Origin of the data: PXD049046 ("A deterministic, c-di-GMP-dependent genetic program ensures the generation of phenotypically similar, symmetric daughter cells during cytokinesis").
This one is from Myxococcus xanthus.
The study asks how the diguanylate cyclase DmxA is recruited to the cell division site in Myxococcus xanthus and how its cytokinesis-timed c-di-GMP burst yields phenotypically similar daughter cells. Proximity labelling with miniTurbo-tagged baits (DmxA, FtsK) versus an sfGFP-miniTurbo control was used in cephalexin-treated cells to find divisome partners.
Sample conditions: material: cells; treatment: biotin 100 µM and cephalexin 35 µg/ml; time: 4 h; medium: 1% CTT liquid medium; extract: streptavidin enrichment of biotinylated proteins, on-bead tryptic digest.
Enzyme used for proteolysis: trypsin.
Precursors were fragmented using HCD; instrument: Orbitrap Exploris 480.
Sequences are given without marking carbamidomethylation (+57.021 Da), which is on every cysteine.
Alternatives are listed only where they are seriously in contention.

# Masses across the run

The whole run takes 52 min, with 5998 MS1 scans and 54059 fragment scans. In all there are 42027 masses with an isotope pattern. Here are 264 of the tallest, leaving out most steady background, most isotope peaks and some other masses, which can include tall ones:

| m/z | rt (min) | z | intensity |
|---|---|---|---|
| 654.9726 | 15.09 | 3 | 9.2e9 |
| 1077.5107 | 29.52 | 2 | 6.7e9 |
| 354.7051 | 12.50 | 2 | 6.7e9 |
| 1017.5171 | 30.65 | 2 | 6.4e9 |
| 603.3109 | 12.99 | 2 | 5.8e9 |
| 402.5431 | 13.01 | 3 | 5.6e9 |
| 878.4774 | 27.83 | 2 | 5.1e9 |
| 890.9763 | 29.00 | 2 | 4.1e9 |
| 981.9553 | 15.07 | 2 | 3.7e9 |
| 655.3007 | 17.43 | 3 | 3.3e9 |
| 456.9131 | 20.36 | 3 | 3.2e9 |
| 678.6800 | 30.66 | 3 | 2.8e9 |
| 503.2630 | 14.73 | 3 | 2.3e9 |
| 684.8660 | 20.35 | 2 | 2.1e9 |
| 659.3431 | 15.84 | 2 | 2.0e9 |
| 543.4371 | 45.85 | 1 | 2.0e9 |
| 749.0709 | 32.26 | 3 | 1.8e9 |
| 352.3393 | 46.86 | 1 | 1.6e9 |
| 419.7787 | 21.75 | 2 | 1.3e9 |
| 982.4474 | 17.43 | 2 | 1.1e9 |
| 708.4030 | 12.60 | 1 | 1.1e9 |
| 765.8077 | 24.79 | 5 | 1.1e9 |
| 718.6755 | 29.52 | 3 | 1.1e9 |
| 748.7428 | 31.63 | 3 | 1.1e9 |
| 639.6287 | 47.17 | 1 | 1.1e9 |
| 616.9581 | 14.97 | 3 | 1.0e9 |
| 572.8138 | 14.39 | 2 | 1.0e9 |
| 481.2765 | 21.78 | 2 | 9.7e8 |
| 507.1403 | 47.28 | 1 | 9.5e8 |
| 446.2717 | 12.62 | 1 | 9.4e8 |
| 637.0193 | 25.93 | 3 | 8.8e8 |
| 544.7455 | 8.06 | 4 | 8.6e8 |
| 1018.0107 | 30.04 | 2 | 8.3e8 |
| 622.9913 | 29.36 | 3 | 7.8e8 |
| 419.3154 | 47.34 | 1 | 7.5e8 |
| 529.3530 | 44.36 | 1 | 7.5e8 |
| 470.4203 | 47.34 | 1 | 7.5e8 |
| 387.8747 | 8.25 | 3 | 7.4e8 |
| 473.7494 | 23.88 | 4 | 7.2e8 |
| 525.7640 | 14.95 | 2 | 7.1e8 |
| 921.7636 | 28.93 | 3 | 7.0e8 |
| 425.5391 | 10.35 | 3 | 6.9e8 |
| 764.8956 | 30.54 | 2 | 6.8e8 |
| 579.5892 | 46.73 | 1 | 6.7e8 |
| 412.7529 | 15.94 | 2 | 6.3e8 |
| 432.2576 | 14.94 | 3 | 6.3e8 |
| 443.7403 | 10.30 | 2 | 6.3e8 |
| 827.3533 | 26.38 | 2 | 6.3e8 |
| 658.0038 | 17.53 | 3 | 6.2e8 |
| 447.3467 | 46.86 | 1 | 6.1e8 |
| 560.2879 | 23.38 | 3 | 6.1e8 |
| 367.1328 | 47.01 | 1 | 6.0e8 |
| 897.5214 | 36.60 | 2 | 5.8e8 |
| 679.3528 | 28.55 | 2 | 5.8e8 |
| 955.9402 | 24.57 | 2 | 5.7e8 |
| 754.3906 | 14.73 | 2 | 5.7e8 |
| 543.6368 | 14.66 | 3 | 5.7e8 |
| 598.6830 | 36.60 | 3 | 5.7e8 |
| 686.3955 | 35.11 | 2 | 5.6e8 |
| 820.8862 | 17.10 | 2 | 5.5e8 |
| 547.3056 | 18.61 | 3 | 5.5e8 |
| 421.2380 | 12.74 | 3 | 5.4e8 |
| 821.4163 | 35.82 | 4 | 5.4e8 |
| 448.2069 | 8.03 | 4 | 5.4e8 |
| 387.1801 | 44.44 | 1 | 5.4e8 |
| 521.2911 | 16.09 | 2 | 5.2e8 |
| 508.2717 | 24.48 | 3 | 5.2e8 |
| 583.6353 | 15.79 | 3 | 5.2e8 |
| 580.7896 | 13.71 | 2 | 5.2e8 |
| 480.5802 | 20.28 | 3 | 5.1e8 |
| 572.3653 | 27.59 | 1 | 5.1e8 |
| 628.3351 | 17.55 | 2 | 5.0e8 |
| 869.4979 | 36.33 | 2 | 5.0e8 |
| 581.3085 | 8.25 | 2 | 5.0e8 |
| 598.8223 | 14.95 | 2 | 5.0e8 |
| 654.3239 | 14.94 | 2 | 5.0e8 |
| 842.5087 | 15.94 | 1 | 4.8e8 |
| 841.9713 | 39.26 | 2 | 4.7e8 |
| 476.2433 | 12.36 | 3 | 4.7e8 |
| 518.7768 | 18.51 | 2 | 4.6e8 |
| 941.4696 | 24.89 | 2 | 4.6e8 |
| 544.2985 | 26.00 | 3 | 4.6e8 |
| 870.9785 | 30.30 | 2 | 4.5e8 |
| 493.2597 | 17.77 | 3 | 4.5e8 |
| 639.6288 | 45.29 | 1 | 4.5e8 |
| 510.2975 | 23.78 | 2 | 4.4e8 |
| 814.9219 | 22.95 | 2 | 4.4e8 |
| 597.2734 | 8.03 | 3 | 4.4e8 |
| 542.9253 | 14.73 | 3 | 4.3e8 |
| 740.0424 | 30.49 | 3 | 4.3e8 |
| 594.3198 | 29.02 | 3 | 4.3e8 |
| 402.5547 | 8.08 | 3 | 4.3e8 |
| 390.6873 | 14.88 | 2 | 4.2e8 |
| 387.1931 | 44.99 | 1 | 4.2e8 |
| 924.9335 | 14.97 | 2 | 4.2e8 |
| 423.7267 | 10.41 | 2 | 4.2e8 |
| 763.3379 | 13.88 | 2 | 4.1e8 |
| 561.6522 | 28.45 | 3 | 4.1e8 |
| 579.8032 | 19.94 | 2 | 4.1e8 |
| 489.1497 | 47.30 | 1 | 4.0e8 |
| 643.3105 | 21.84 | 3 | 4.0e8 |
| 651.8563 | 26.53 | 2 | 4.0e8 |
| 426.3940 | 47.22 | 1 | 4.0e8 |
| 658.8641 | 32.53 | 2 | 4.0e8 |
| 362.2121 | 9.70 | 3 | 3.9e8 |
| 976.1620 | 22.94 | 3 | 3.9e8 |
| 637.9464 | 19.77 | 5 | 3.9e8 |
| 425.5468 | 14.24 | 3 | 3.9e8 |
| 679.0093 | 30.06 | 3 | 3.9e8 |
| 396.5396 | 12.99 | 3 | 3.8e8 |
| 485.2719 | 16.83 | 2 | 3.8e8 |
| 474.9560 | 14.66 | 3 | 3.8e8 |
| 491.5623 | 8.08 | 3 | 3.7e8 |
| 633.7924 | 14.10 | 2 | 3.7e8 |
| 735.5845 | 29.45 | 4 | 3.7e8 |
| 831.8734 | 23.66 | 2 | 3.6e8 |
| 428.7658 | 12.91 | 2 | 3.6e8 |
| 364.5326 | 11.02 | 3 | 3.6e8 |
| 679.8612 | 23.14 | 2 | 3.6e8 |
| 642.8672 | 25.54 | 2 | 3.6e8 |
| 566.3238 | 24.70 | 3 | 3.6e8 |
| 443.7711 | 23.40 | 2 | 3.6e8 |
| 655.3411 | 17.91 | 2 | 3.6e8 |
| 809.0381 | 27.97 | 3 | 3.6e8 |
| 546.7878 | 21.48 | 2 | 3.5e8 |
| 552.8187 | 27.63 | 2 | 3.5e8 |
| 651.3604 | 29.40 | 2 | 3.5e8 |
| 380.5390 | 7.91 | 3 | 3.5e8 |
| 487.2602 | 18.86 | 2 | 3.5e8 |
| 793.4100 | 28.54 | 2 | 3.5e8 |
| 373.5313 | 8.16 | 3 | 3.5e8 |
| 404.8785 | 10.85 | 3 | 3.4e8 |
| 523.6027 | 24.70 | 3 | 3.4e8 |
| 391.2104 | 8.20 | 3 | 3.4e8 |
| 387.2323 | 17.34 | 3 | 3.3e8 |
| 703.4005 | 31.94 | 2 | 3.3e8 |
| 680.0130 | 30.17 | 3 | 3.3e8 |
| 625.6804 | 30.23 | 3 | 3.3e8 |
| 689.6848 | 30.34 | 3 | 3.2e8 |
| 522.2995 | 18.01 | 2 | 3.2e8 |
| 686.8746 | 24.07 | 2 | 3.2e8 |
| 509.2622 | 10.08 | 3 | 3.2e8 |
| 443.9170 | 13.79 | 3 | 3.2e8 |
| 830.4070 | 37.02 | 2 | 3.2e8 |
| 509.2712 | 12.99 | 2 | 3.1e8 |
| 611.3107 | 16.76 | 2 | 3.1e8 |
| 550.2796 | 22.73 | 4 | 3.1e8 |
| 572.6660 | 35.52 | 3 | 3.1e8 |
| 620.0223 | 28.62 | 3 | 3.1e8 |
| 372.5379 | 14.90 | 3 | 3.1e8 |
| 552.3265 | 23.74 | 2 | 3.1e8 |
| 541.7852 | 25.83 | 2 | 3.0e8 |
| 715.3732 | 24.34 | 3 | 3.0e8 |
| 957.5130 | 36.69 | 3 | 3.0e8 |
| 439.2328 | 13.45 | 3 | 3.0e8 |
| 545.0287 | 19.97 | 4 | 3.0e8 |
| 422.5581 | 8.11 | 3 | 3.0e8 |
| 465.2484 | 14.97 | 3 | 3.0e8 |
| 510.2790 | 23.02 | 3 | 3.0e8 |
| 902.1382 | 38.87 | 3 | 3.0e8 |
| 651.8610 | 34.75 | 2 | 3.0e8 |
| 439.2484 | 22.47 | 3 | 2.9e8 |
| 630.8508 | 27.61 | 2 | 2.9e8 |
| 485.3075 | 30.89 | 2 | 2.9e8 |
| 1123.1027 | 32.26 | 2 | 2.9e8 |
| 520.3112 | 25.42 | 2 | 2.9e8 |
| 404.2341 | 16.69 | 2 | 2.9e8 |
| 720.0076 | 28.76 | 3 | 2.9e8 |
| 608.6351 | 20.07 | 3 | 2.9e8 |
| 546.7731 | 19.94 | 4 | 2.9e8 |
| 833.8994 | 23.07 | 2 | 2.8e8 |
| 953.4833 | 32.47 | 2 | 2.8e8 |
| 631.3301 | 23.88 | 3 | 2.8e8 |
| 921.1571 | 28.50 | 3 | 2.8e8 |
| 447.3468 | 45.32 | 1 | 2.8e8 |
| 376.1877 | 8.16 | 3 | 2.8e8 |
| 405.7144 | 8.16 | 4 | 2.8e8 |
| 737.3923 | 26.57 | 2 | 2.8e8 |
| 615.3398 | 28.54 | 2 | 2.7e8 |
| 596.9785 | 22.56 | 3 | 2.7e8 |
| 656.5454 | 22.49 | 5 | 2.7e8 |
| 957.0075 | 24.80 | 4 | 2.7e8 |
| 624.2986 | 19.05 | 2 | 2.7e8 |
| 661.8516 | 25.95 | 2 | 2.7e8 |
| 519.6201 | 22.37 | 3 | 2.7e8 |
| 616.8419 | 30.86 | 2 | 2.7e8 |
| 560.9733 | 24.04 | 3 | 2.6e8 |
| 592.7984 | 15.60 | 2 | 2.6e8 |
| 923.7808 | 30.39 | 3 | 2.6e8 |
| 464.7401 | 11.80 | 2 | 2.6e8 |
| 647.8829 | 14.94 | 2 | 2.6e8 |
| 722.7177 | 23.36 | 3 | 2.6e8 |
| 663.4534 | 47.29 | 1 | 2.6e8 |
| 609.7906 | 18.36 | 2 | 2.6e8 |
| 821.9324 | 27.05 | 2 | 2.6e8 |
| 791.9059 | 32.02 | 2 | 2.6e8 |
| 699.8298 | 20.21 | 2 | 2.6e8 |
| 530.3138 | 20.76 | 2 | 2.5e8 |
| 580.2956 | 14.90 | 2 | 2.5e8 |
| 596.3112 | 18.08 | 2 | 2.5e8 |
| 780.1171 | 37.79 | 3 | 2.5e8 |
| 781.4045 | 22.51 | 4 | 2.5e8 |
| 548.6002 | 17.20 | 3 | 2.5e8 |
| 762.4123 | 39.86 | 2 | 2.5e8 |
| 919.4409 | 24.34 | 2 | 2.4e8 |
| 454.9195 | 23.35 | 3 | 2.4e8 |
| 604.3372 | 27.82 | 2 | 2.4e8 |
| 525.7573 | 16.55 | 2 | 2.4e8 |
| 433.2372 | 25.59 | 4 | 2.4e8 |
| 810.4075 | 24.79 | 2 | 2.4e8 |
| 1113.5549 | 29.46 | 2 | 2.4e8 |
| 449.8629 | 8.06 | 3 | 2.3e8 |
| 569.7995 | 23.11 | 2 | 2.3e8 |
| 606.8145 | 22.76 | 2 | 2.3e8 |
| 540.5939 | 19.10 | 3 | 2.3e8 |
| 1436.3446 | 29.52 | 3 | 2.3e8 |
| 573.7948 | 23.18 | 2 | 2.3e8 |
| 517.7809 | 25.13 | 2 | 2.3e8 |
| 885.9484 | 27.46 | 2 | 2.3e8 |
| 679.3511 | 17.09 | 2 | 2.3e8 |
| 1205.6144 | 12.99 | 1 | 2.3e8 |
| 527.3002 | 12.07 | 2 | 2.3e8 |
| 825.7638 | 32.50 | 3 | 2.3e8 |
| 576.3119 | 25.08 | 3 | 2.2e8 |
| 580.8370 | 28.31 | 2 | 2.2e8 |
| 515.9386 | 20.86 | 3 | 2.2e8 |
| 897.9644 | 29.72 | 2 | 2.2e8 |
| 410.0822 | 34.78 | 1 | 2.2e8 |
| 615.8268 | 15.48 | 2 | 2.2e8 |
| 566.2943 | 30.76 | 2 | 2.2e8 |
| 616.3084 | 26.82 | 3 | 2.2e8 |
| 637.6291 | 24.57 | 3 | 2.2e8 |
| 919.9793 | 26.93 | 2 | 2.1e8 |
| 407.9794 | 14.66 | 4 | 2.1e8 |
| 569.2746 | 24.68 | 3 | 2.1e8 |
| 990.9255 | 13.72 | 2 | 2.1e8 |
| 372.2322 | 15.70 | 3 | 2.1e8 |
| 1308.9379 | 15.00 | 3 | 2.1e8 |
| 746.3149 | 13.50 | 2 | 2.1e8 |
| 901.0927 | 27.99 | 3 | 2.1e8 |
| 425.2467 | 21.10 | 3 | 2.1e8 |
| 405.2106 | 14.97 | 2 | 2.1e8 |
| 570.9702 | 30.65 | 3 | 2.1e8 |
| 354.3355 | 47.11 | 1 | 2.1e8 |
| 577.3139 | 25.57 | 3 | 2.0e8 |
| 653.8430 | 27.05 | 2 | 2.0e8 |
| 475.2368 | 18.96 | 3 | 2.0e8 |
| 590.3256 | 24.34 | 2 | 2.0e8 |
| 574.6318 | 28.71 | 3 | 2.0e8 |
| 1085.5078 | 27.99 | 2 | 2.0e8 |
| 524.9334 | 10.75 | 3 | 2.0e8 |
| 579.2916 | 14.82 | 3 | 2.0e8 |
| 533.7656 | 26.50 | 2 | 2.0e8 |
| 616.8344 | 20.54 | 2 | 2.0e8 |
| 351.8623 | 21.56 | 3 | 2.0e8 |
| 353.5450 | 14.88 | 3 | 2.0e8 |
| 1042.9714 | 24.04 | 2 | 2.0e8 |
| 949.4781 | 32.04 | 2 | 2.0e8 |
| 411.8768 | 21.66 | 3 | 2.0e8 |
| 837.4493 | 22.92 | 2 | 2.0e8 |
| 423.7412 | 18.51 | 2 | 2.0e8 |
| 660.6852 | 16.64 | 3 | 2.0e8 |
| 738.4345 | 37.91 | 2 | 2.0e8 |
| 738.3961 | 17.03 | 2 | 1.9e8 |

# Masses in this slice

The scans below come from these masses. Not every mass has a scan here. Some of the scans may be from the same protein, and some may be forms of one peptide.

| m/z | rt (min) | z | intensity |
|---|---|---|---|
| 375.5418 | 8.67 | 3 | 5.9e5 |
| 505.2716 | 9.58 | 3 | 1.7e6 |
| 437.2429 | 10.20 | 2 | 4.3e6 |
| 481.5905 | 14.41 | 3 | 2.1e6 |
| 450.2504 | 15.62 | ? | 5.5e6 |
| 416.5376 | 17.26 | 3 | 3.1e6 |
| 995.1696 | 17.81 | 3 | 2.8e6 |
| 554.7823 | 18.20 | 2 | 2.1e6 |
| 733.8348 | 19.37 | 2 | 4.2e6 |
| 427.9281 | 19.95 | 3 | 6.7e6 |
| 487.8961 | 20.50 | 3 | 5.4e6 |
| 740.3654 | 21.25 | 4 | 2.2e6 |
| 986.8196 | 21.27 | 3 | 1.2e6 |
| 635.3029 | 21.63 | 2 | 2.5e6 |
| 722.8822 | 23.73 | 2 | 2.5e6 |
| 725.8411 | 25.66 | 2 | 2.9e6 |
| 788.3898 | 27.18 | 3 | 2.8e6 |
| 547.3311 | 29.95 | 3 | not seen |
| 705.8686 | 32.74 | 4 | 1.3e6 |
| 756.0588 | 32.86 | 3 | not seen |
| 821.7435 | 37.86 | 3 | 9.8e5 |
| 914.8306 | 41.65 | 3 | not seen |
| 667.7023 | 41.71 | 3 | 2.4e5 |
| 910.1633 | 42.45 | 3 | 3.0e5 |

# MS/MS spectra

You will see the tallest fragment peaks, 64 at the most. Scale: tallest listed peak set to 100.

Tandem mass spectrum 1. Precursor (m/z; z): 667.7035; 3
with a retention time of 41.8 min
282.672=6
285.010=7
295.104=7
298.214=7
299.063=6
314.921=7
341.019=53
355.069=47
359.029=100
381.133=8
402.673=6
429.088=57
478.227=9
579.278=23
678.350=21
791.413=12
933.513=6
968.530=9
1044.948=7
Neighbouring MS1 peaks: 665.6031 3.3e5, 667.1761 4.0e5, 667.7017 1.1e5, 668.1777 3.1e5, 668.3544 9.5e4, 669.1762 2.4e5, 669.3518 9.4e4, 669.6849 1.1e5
Call: LALILEDAEVAALVTESSR picked at isotope +1 (90%)
Interpreted peaks: 478.227 (y(4)) | 579.278 (y(5)) | 678.350 (y(6)) | 791.413 (y(7)) | 933.513 (y(9)) | 298.214 (b(3)) | 968.530 (b(9))

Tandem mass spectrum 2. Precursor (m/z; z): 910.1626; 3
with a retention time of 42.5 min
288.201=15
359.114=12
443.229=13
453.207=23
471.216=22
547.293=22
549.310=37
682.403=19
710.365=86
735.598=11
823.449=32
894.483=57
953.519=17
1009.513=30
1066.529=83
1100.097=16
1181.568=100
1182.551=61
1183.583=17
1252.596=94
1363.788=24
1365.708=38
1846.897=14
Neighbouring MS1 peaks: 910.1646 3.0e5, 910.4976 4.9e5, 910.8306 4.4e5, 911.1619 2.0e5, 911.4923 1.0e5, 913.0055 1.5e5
Call: GEGAGVAVLKPLSLALADGDAIYCVIR (90%)
Interpreted peaks: 288.201 (y(2)) | 547.293 (y(4)) | 710.365 (y(5)) | 823.449 (y(6)) | 894.483 (y(7)) | 1009.513 (y(8)) | 1066.529 (y(9)) | 1181.568 (y(10)) | 1252.596 (y(11)) | 1365.708 (y(12)) | 471.216 (b(6)) | 1363.788 (b(15)) | 682.403 (b(15)^2+) | 953.519 (b(21)^2+) | 453.207 (b(6)-H2O)

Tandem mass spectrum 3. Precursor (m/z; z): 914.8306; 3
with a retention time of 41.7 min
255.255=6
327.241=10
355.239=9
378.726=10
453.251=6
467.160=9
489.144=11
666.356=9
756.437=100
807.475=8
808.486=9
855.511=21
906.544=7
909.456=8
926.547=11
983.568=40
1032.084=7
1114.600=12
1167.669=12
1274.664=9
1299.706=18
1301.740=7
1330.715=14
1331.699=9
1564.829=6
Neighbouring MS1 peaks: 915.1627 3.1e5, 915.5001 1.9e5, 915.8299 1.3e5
Call: LGAIPNAGIVFNYLGQMGAVPTQGVVR (90%)
Interpreted peaks: 756.437 (y(7)) | 378.726 (y(7)^2+) | 855.511 (y(8)) | 926.547 (y(9)) | 983.568 (y(10)) | 1114.600 (y(11)) | 1299.706 (y(13)) | 355.239 (b(4)) | 807.475 (b(9)) | 906.544 (b(10)) | 1167.669 (b(12)) | 1330.715 (b(13)) | 327.241 (a(4)) | 453.251 (int. PNAGI)

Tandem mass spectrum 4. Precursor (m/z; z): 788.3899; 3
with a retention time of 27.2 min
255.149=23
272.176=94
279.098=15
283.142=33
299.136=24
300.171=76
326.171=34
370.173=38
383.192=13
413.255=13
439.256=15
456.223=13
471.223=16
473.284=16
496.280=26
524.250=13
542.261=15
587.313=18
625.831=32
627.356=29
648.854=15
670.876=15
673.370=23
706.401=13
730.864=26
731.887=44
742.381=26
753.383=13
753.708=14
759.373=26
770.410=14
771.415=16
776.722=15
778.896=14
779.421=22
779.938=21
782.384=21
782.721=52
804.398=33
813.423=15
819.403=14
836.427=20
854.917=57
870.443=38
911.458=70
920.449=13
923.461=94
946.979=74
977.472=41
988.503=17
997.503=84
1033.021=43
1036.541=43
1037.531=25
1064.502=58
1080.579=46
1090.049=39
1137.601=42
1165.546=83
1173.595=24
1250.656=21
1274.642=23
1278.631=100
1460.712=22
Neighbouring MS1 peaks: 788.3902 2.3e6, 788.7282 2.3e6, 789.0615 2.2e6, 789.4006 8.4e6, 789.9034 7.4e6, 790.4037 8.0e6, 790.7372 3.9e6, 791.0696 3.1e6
Call: SPNATALTFGETHLSYAELNAR (99%)
Interpreted peaks: 473.284 (y(4)) | 673.370 (y(6)) | 836.427 (y(7)) | 923.461 (y(8)) | 1036.541 (y(9)) | 1173.595 (y(10)) | 587.313 (y(10)^2+) | 1274.642 (y(11)) | 1460.712 (y(13)) | 730.864 (y(13)^2+) | 804.398 (y(14)^2+) | 854.917 (y(15)^2+) | 911.458 (y(16)^2+) | 946.979 (y(17)^2+) | 997.503 (y(18)^2+) | 1033.021 (y(19)^2+) | 1090.049 (y(20)^2+) | 299.136 (b(3)) | 370.173 (b(4)) | 471.223 (b(5)) | 542.261 (b(6)) | 819.403 (y(7)-NH3) | 988.503 (y(18)-H2O^2+) | 524.250 (b(6)-H2O) | 782.384 (precursor-H2O^3+) | 782.721 (precursor-NH3^3+) | 283.142 (int. PNA)

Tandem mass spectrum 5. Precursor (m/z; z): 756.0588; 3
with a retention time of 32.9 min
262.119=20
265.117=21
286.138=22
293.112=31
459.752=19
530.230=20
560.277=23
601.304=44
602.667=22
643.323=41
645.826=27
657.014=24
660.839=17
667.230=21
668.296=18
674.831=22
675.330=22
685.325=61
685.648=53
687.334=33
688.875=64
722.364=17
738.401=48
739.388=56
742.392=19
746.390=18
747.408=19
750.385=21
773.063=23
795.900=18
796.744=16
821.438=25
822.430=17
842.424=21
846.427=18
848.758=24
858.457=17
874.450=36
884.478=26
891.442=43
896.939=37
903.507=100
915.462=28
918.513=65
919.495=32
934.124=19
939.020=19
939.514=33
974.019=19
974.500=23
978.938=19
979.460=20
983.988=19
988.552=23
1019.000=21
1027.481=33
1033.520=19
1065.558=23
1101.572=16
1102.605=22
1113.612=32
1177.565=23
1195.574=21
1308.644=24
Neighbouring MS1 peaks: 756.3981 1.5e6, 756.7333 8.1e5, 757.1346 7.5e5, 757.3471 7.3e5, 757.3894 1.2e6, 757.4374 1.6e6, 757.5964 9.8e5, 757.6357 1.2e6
Call: TVVHEALAHQDFPFASLVER (90%)
Interpreted peaks: 918.513 (y(8)) | 459.752 (y(8)^2+) | 1065.558 (y(9)) | 1308.644 (y(11)) | 915.462 (y(16)^2+) | 983.988 (y(17)^2+) | 1033.520 (y(18)^2+) | 821.438 (b(8)) | 601.304 (b(11)^2+) | 674.831 (b(12)^2+) | 645.826 (y(11)-H2O^2+) | 842.424 (y(15)-NH3^2+) | 750.385 (precursor-NH3^3+) | 675.330 (b(12)^2+ M+1)

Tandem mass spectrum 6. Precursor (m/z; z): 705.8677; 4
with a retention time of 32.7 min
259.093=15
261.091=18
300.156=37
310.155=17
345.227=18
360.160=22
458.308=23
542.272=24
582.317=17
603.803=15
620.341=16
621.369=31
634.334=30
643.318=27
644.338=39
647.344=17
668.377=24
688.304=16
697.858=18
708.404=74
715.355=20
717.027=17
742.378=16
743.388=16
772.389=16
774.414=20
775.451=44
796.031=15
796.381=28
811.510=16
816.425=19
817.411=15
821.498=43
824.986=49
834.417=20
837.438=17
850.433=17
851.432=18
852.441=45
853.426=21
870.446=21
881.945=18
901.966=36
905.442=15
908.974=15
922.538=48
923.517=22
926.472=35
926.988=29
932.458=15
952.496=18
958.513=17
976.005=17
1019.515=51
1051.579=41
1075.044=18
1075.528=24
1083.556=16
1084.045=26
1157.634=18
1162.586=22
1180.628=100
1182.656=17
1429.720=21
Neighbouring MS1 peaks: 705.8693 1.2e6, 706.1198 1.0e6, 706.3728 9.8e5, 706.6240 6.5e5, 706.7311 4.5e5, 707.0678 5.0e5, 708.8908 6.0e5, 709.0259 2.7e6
Call: IELGEIQSVLATHPAVADAYVTTHER (90%)
Interpreted peaks: 643.318 (y(5)) | 742.378 (y(6)) | 905.442 (y(7)) | 1429.720 (y(13)) | 715.355 (y(13)^2+) | 834.417 (y(15)^2+) | 926.472 (y(17)^2+) | 976.005 (y(18)^2+) | 1019.515 (y(19)^2+) | 1083.556 (y(20)^2+) | 542.272 (b(5)) | 870.446 (b(8)) | 958.513 (b(19)^2+) | 1075.044 (y(20)-NH3^2+) | 852.441 (b(8)-H2O) | 853.426 (b(8)-NH3) | 952.496 (b(9)-NH3) | 300.156 (int. ELG)

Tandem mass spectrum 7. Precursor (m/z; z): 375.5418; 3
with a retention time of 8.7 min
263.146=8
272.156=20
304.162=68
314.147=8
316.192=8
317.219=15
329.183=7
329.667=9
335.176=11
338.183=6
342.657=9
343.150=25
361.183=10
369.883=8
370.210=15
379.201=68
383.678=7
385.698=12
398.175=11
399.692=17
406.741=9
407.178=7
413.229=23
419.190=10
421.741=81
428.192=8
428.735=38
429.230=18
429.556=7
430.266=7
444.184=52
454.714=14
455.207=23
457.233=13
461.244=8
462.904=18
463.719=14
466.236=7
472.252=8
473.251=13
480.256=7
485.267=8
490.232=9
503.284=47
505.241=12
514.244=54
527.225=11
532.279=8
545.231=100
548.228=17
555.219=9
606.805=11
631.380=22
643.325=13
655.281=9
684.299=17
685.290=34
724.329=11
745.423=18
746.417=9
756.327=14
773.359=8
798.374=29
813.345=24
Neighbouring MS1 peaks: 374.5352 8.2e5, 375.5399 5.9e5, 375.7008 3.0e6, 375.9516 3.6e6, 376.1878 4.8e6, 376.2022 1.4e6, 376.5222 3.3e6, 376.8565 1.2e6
Call: GVVVTHANATR (90%)
Interpreted peaks: 461.244 (y(4)) | 532.279 (y(5)) | 335.176 (y(6)^2+) | 385.698 (y(7)^2+)
Likely co-fragmented peptide: VTQLHEDER [z=3] - 304.162 (y(2)) | 329.183 (b(3)) | 419.190 (y(3)) | 548.228 (y(4)) | 685.290 (y(5)) | 798.374 (y(6))

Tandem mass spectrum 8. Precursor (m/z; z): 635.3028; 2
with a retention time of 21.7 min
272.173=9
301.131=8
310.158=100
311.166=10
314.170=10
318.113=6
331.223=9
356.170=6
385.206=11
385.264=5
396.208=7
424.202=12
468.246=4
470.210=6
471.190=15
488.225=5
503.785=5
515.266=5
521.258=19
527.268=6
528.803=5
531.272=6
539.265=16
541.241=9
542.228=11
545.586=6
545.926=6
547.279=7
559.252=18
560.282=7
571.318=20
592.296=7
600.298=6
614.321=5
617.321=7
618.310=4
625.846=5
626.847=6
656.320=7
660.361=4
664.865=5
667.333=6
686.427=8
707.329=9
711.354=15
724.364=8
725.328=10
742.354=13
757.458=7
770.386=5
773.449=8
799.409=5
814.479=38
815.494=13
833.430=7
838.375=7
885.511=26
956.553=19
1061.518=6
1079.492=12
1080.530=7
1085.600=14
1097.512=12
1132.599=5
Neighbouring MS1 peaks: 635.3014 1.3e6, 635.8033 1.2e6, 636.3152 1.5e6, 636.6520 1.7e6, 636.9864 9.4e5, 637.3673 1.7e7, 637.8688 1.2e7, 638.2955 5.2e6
Call: QIMDAPSK[+226.0776]PG (90%)
Interpreted peaks: 527.268 (y(3)) | 711.354 (y(5)) | 488.225 (b(4)) | 559.252 (b(5)) | 656.320 (b(6)) | 1097.512 (b(8)) | 356.170 (b(3)-NH3) | 470.210 (b(4)-H2O) | 471.190 (b(4)-NH3) | 541.241 (b(5)-H2O) | 542.228 (b(5)-NH3) | 725.328 (b(7)-H2O) | 1079.492 (b(8)-H2O)

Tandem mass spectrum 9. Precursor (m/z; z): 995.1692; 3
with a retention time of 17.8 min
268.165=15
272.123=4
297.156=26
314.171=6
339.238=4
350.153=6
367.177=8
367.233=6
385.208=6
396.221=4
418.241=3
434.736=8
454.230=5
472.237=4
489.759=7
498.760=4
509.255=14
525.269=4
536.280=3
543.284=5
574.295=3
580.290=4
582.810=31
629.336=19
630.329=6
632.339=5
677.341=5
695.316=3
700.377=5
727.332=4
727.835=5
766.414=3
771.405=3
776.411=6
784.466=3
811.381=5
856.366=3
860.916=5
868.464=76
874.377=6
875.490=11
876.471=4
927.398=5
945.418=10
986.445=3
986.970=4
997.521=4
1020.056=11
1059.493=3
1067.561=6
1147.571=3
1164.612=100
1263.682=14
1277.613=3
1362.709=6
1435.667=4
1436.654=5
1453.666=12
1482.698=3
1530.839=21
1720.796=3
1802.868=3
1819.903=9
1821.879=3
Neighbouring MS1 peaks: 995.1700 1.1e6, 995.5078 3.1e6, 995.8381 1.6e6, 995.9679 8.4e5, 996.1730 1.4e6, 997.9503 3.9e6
Call: LPDQESWWRQQLAAM[+15.9949]PRQLGIATDR picked at isotope +1 (35%)
Interpreted peaks: 632.339 (y(6)) | 454.230 (b(4)) | 727.835 (b(11)^2+) | 1436.654 (b(11)-H2O) | 811.381 (b(13)-NH3^2+)

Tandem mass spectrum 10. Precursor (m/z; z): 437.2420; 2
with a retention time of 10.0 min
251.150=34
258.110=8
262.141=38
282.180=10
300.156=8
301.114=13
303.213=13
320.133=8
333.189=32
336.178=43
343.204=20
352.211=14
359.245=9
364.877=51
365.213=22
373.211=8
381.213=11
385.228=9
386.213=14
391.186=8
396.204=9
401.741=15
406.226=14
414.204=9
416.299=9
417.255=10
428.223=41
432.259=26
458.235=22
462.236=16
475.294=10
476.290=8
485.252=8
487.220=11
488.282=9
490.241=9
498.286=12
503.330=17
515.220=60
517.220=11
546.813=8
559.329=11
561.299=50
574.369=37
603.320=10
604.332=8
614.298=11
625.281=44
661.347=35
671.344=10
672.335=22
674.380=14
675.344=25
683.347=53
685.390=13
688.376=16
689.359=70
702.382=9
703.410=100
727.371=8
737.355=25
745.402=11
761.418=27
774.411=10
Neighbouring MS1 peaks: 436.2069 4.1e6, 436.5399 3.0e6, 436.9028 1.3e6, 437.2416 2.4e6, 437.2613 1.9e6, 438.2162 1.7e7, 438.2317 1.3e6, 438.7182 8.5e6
Call: ALQEVASR (98%)
Interpreted peaks: 333.189 (y(3)) | 432.259 (y(4)) | 561.299 (y(5)) | 689.359 (y(6)) | 671.344 (y(6)-H2O) | 672.335 (y(6)-NH3) | 336.178 (y(6)-H2O^2+)
Likely co-fragmented peptide: AVEASLKR [z=2] - 300.156 (b(3)) | 303.213 (y(2)) | 416.299 (y(3)) | 503.330 (y(4)) | 574.369 (y(5)) | 703.410 (y(6))

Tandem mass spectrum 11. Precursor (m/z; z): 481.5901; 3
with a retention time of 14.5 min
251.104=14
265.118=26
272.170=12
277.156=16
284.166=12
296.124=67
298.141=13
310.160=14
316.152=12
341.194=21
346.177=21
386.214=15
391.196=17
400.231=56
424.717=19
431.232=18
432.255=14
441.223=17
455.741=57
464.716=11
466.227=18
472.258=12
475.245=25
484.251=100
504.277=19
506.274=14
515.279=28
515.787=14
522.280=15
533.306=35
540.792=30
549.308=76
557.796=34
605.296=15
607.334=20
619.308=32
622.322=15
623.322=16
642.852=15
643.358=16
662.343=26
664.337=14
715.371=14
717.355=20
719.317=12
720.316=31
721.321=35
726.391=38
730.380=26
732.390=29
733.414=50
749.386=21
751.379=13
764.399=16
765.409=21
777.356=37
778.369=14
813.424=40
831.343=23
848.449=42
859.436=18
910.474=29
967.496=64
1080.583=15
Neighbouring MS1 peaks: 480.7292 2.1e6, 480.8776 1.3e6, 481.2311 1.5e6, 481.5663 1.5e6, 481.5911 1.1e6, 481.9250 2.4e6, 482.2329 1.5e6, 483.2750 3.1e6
Call: ASAVAALESKDPQR (90%)
Interpreted peaks: 400.231 (y(3)) | 643.358 (y(5)) | 730.380 (y(6)) | 859.436 (y(7)) | 557.796 (y(10)^2+) | 607.334 (y(11)^2+) | 642.852 (y(12)^2+) | 522.280 (b(11)^2+)

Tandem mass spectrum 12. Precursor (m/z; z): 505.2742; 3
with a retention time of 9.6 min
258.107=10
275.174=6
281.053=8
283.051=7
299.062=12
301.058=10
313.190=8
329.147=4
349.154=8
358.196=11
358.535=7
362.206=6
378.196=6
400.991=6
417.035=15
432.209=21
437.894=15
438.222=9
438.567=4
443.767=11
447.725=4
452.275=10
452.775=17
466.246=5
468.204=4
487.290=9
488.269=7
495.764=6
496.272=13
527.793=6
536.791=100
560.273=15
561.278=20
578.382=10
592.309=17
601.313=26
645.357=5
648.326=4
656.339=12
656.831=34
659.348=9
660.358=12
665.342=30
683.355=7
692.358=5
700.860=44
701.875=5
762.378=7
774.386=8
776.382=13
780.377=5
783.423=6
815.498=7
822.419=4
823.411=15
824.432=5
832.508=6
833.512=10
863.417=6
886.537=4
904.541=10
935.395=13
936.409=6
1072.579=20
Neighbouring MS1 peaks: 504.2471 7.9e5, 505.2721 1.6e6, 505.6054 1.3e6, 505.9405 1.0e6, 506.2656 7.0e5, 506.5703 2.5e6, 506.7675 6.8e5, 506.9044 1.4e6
Call: LAQEPSSRPSVSAGK (90%)
Interpreted peaks: 275.174 (y(3)) | 362.206 (y(4)) | 645.357 (y(7)) | 488.269 (y(10)^2+) | 1072.579 (y(11)) | 536.791 (y(11)^2+) | 601.313 (y(12)^2+) | 665.342 (y(13)^2+) | 700.860 (y(14)^2+) | 313.190 (b(3)) | 527.793 (y(11)-H2O^2+) | 592.309 (y(12)-H2O^2+) | 656.339 (y(13)-H2O^2+) | 656.831 (y(13)-NH3^2+) | 692.358 (y(14)-NH3^2+) | 258.107 (int. QE) | 329.147 (int. AQE)

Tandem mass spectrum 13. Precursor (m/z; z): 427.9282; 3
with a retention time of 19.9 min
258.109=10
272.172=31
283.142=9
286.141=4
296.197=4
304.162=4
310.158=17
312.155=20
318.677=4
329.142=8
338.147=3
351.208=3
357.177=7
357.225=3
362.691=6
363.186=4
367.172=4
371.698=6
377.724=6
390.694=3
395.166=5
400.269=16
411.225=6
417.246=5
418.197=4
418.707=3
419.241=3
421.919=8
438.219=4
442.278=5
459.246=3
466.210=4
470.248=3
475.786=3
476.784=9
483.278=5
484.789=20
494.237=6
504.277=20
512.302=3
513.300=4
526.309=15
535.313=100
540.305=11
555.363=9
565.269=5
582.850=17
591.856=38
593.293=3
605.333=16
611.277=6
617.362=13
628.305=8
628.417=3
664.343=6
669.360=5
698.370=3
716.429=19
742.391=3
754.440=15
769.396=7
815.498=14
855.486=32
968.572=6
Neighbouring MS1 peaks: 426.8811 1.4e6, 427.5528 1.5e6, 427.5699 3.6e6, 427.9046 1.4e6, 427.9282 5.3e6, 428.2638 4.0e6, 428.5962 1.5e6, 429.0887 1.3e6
Call: VLTLTK[+226.0776]KPR (90%)
Interpreted peaks: 272.172 (y(2)) | 400.269 (y(3)) | 754.440 (y(4)) | 377.724 (y(4)^2+) | 855.486 (y(5)) | 968.572 (y(6)) | 484.789 (y(6)^2+) | 535.313 (y(7)^2+) | 591.856 (y(8)^2+) | 419.241 (y(5)-H2O^2+) | 475.786 (y(6)-H2O^2+) | 526.309 (y(7)-H2O^2+) | 582.850 (y(8)-H2O^2+) | 296.197 (b(3)-H2O) | 483.278 (int. K[+226.0776]K)

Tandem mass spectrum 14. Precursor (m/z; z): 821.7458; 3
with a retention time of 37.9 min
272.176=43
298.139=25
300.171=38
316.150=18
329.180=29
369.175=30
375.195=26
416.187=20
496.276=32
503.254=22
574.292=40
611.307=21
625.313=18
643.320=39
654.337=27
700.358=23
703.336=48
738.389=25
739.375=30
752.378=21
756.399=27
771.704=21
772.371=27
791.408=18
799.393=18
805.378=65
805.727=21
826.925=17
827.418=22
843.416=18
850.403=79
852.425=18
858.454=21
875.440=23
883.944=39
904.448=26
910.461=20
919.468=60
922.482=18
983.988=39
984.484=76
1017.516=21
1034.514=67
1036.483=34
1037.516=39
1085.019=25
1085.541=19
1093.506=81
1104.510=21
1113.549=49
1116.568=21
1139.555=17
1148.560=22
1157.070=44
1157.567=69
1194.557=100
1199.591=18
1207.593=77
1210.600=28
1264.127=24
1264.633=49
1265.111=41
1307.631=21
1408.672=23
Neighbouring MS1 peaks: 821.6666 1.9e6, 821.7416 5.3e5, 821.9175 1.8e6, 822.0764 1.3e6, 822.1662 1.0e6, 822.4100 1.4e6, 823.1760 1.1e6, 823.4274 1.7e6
Call: VESAPAVTTAQTLTGWFEAQAER (99%)
Interpreted peaks: 375.195 (y(3)) | 503.254 (y(4)) | 574.292 (y(5)) | 703.336 (y(6)) | 850.403 (y(7)) | 1036.483 (y(8)) | 1093.506 (y(9)) | 1194.557 (y(10)) | 1307.631 (y(11)) | 1408.672 (y(12)) | 316.150 (b(3)) | 654.337 (b(7)) | 298.139 (b(3)-H2O) | 369.175 (b(4)-H2O) | 1037.516 (b(11)-H2O) | 1139.555 (b(12)-NH3)

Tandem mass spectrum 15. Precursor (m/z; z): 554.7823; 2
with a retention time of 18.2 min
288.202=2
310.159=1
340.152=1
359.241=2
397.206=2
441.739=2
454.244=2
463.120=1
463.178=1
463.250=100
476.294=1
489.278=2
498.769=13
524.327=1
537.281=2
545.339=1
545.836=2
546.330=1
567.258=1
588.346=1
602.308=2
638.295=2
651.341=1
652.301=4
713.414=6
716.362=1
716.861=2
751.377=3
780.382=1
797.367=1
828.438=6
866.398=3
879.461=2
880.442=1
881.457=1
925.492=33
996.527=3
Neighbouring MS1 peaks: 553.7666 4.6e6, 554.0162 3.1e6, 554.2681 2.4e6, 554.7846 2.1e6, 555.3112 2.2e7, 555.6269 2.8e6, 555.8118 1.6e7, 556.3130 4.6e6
Call: EAAEPAVEPVP (60%)
Interpreted peaks: 797.367 (b(8))

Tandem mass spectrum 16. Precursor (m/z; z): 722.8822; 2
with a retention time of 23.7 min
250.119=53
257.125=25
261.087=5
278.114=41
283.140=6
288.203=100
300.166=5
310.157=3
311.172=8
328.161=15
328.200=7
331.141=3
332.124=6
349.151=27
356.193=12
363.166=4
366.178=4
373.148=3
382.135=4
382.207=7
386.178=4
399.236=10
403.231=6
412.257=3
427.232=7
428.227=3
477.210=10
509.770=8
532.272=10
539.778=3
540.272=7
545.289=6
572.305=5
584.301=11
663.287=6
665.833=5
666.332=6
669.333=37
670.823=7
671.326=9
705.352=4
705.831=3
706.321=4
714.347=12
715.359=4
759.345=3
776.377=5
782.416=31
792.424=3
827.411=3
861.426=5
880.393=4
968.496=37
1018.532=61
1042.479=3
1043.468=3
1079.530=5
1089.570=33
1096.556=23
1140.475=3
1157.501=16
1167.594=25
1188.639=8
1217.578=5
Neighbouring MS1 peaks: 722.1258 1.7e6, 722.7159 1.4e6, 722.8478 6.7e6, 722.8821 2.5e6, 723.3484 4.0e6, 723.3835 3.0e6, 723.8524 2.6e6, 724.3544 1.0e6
Call: GGAAVAPENTLAAFR (90%)
Interpreted peaks: 1018.532 (y(9)) | 509.770 (y(9)^2+) | 1089.570 (y(10)) | 545.289 (y(10)^2+) | 1188.639 (y(11)) | 257.125 (b(4)) | 356.193 (b(5)) | 427.232 (b(6)) | 328.200 (a(5)) | 399.236 (a(6))
Likely co-fragmented peptide: NYAQWLHEDIR [z=2] - 278.114 (b(2)) | 288.203 (y(2)) | 349.151 (b(3)) | 403.231 (y(3)) | 477.210 (b(4)) | 532.272 (y(4)) | 663.287 (b(5)) | 669.333 (y(5)) | 776.377 (b(6)) | 782.416 (y(6)) | 968.496 (y(7)) | 1042.479 (b(8)) | 1096.556 (y(8)) | 1157.501 (b(9)) | 1167.594 (y(9))

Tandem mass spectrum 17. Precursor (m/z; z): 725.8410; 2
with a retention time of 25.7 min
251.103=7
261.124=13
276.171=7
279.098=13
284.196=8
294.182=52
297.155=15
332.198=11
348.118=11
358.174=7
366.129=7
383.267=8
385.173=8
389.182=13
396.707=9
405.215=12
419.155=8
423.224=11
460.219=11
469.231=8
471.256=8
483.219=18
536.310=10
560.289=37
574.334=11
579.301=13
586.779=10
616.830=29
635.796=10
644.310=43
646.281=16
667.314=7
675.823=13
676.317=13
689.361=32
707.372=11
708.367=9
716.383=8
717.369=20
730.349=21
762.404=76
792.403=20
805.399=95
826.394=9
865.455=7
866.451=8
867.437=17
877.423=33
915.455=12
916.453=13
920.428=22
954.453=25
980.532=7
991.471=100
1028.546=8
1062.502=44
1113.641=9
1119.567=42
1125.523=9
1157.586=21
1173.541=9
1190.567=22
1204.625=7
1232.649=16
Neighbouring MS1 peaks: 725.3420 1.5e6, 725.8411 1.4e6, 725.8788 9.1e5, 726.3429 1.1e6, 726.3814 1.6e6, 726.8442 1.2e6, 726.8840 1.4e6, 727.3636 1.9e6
Call: YPQAADPEAFWR (99%)
Interpreted peaks: 579.301 (y(4)) | 805.399 (y(6)) | 920.428 (y(7)) | 991.471 (y(8)) | 1062.502 (y(9)) | 1190.567 (y(10)) | 644.310 (y(11)^2+) | 261.124 (b(2)) | 389.182 (b(3)) | 460.219 (b(4)) | 646.281 (b(6)) | 1173.541 (y(10)-NH3) | 586.779 (y(10)-H2O^2+) | 635.796 (y(11)-NH3^2+) | 297.155 (int. PQA) | 483.219 (int. PQAAD)

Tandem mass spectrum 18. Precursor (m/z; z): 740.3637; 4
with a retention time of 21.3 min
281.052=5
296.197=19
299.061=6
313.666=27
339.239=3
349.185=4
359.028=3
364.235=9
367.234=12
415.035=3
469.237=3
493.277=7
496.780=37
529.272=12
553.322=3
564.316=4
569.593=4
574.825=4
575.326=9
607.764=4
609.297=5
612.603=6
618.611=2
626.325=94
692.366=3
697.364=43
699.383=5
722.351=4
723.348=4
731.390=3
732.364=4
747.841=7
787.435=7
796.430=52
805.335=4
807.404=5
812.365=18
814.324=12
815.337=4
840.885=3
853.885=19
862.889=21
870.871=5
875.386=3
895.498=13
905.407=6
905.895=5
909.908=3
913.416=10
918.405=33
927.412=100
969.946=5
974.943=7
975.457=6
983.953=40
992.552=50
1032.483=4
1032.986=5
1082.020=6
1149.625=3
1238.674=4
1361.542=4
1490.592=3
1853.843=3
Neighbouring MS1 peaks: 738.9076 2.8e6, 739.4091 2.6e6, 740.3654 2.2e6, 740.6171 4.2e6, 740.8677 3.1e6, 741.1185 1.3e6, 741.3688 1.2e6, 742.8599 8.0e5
Call: LLHEAQDEGRDTEETEIPVVAPPQER (99%)
Interpreted peaks: 529.272 (y(4)) | 626.325 (y(5)) | 313.666 (y(5)^2+) | 697.364 (y(6)) | 349.185 (y(6)^2+) | 796.430 (y(7)) | 895.498 (y(8)) | 992.552 (y(9)) | 496.780 (y(9)^2+) | 553.322 (y(10)^2+) | 364.235 (b(3)) | 493.277 (b(4)) | 564.316 (b(5)) | 692.366 (b(6)) | 807.404 (b(7)) | 747.841 (b(13)^2+) | 812.365 (b(14)^2+) | 862.889 (b(15)^2+) | 927.412 (b(16)^2+) | 618.611 (b(16)^3+) | 983.953 (b(17)^2+) | 1032.483 (b(18)^2+) | 1082.020 (b(19)^2+) | 609.297 (y(5)-NH3) | 975.457 (b(9)-H2O) | 853.885 (b(15)-H2O^2+) | 918.405 (b(16)-H2O^2+) | 974.943 (b(17)-H2O^2+) | 296.197 (int. PVV) | 367.234 (int. PVVA) | 1032.986 (b(18)^2+ M+1)

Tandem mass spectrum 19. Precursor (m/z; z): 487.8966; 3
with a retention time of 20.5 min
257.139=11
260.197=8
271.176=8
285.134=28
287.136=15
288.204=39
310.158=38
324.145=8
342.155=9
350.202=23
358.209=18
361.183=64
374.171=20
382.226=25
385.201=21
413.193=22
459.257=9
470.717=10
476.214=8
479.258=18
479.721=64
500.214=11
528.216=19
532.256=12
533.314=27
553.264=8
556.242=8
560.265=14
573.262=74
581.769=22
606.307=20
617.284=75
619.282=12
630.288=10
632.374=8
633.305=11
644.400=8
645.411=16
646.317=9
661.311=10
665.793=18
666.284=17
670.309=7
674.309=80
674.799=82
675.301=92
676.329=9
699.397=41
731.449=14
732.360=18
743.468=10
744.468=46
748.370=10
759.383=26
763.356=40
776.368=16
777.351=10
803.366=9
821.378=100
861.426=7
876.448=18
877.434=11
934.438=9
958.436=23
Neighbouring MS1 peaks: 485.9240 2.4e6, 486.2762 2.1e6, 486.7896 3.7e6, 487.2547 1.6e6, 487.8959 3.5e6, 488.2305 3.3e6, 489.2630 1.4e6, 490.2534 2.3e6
Call: LDAGFHFTPDEGR (99%)
Interpreted peaks: 361.183 (y(3)) | 476.214 (y(4)) | 573.262 (y(5)) | 287.136 (y(5)^2+) | 674.309 (y(6)) | 821.378 (y(7)) | 958.436 (y(8)) | 479.721 (y(8)^2+) | 581.769 (y(10)^2+) | 617.284 (y(11)^2+) | 674.799 (y(12)^2+) | 556.242 (y(5)-NH3) | 803.366 (y(7)-H2O) | 470.717 (y(8)-H2O^2+) | 665.793 (y(12)-H2O^2+) | 666.284 (y(12)-NH3^2+) | 257.139 (int. FH-CO) | 285.134 (int. FH) | 342.155 (int. GFH) | 413.193 (int. AGFH) | 675.301 (y(12)^2+ M+1)
Likely co-fragmented peptide: VEHLTFICTPNK [z=3] - 358.209 (y(3)) | 459.257 (y(4)) | 479.258 (b(4)) | 619.282 (y(5))

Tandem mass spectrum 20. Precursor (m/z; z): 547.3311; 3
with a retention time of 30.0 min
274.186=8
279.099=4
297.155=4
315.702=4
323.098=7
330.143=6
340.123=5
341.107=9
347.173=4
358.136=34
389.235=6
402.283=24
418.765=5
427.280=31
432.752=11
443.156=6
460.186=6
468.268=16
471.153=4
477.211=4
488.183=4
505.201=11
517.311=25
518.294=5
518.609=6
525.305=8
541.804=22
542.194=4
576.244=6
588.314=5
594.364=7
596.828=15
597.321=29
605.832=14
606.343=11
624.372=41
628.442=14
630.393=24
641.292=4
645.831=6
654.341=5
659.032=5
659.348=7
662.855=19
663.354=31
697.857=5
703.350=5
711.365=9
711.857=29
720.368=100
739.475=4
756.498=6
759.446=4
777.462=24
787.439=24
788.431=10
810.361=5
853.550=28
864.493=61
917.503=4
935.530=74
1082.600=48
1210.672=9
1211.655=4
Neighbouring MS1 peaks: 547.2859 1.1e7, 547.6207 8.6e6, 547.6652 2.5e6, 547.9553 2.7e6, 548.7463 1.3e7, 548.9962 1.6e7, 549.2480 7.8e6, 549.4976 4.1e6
Call: KPVAEVYPQALALLK (90%)
Interpreted peaks: 628.442 (y(6)) | 756.498 (y(7)) | 853.550 (y(8)) | 427.280 (y(8)^2+) | 525.305 (b(5)) | 624.372 (b(6)) | 787.439 (b(7)) | 739.475 (y(7)-NH3) | 418.765 (y(8)-NH3^2+) | 759.446 (a(7))
Likely co-fragmented peptide: SLNNQFASFIDKVR [z=3] - 274.186 (y(2)) | 402.283 (y(3)) | 517.311 (y(4)) | 630.393 (y(5)) | 777.462 (y(6)) | 864.493 (y(7)) | 935.530 (y(8)) | 1082.600 (y(9))

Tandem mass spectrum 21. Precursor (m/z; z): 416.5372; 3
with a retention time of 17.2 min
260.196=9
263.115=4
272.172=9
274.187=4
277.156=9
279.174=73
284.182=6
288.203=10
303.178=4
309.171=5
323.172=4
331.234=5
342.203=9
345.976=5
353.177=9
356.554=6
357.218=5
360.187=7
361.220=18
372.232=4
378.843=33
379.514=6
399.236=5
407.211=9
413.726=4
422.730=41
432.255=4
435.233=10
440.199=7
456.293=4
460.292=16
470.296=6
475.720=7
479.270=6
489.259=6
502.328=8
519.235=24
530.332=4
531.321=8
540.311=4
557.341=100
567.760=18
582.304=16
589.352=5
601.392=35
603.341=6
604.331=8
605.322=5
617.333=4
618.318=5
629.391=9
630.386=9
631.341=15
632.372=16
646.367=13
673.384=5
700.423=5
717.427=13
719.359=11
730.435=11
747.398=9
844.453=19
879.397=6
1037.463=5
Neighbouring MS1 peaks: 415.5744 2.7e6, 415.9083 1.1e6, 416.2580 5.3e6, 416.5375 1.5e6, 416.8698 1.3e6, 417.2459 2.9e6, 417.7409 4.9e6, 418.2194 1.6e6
Call: LPSACHFYPR (99%)
Interpreted peaks: 272.172 (y(2)) | 435.233 (y(3)) | 582.304 (y(4)) | 719.359 (y(5)) | 360.187 (y(5)^2+) | 879.397 (y(6)) | 440.199 (y(6)^2+) | 475.720 (y(7)^2+) | 1037.463 (y(8)) | 519.235 (y(8)^2+) | 567.760 (y(9)^2+) | 378.843 (y(9)^3+)

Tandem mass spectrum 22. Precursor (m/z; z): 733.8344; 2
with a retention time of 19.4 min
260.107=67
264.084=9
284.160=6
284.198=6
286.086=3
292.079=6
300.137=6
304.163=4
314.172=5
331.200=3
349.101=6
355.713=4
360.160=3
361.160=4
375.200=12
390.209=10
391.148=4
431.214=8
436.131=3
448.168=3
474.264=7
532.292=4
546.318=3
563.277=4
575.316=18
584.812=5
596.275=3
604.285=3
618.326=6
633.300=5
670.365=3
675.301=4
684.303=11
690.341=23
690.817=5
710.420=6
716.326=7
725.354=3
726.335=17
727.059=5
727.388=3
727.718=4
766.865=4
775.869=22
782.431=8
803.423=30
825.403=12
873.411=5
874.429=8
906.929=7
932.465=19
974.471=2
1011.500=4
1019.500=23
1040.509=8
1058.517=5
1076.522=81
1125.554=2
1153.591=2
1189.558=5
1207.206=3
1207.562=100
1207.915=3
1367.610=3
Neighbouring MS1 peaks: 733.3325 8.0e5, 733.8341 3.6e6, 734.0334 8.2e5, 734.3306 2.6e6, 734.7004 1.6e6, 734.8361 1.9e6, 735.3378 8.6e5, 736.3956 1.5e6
Call: VCMGSELDTVAER (99%)
Interpreted peaks: 304.163 (y(2)) | 375.200 (y(3)) | 474.264 (y(4)) | 575.316 (y(5)) | 690.341 (y(6)) | 803.423 (y(7)) | 932.465 (y(8)) | 1019.500 (y(9)) | 1076.522 (y(10)) | 1207.562 (y(11)) | 604.285 (y(11)^2+) | 1367.610 (y(12)) | 684.303 (y(12)^2+) | 260.107 (b(2)) | 391.148 (b(3)) | 448.168 (b(4)) | 1058.517 (y(10)-H2O) | 1189.558 (y(11)-H2O) | 675.301 (y(12)-H2O^2+) | 264.084 (int. CM-CO) | 292.079 (int. CM) | 349.101 (int. CMG) | 436.131 (int. CMGS)

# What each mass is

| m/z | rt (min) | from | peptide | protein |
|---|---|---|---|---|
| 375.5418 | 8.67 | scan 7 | GVVVTHANATR | mchB |
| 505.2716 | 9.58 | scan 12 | LAQEPSSRPSVSAGK | Polyketide synthase type I (Q1D3S5) |
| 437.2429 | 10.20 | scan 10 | ALQEVASR | stkA |
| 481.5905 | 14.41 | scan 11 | ASAVAALESKDPQR | Polyketide synthase type I (Q1D6B6) |
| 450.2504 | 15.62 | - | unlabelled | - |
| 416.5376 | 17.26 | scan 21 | LPSACHFYPR | Glycerophosphoryl diester phosphodiesterase family protein (Q1D962) |
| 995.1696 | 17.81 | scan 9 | LPDQESWWRQQLAAM[+15.9949]PRQLGIATDR picked at isotope +1 (only a guess) | - |
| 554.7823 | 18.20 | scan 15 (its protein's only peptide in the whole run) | EAAEPAVEPVP (uncertain) | DUF3817 domain-containing protein (Q1CVQ8), if the peptide is right (rests on one peptide) |
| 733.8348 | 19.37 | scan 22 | VCMGSELDTVAER | Glycerophosphoryl diester phosphodiesterase family protein (Q1D962) |
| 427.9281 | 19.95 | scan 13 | VLTLTK[+226.0776]KPR | mchB |
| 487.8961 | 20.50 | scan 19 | LDAGFHFTPDEGR | Glycerophosphoryl diester phosphodiesterase family protein (Q1D962) |
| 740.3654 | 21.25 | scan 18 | LLHEAQDEGRDTEETEIPVVAPPQER | deaD |
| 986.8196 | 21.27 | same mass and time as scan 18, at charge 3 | LLHEAQDEGRDTEETEIPVVAPPQER | deaD |
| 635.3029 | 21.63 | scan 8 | QIMDAPSK[+226.0776]PG | Glycerophosphoryl diester phosphodiesterase family protein (Q1D962) |
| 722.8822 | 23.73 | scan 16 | GGAAVAPENTLAAFR | Glycerophosphoryl diester phosphodiesterase family protein (Q1D962) |
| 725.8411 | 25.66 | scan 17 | YPQAADPEAFWR | Polyketide synthase type I (Q1D3S5) |
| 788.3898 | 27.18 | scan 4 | SPNATALTFGETHLSYAELNAR | mchB |
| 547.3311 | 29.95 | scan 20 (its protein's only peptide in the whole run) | KPVAEVYPQALALLK | Uncharacterized protein (A0A7Y4IF48) (rests on one peptide) |
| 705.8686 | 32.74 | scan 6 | IELGEIQSVLATHPAVADAYVTTHER | mchB |
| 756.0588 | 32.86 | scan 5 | TVVHEALAHQDFPFASLVER | mchB |
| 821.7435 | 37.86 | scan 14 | VESAPAVTTAQTLTGWFEAQAER | mchB |
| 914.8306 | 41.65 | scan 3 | LGAIPNAGIVFNYLGQMGAVPTQGVVR | mchB |
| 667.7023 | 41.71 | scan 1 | LALILEDAEVAALVTESSR picked at isotope +1 | mchB |
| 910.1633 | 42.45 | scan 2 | GEGAGVAVLKPLSLALADGDAIYCVIR | Polyketide synthase type I (Q1D3S5) |

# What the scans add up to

- Scans 1, 3, 4, 5, 6, 7, 13 and 14: 8 peptides of Non-ribosomal peptide synthetase (mchB, Q1D517). These scans cover residues 345-364, 493-537, 592-610, 662-672, 916-941, 2921-2947 and 3040-3048 of its 3048 residues.
- Scans 2, 12 and 17: 3 peptides of Polyketide synthase type I (MXAN_4530, Q1D3S5). These scans cover residues 176-187, 400-426 and 2262-2276 of its 2417 residues.
- Scans 8, 16, 19, 21 and 22: 5 peptides of Glycerophosphoryl diester phosphodiesterase family protein (MXAN_2592, Q1D962). These scans cover residues 22-36, 88-100, 154-166, 171-180 and 264-273 of its 273 residues.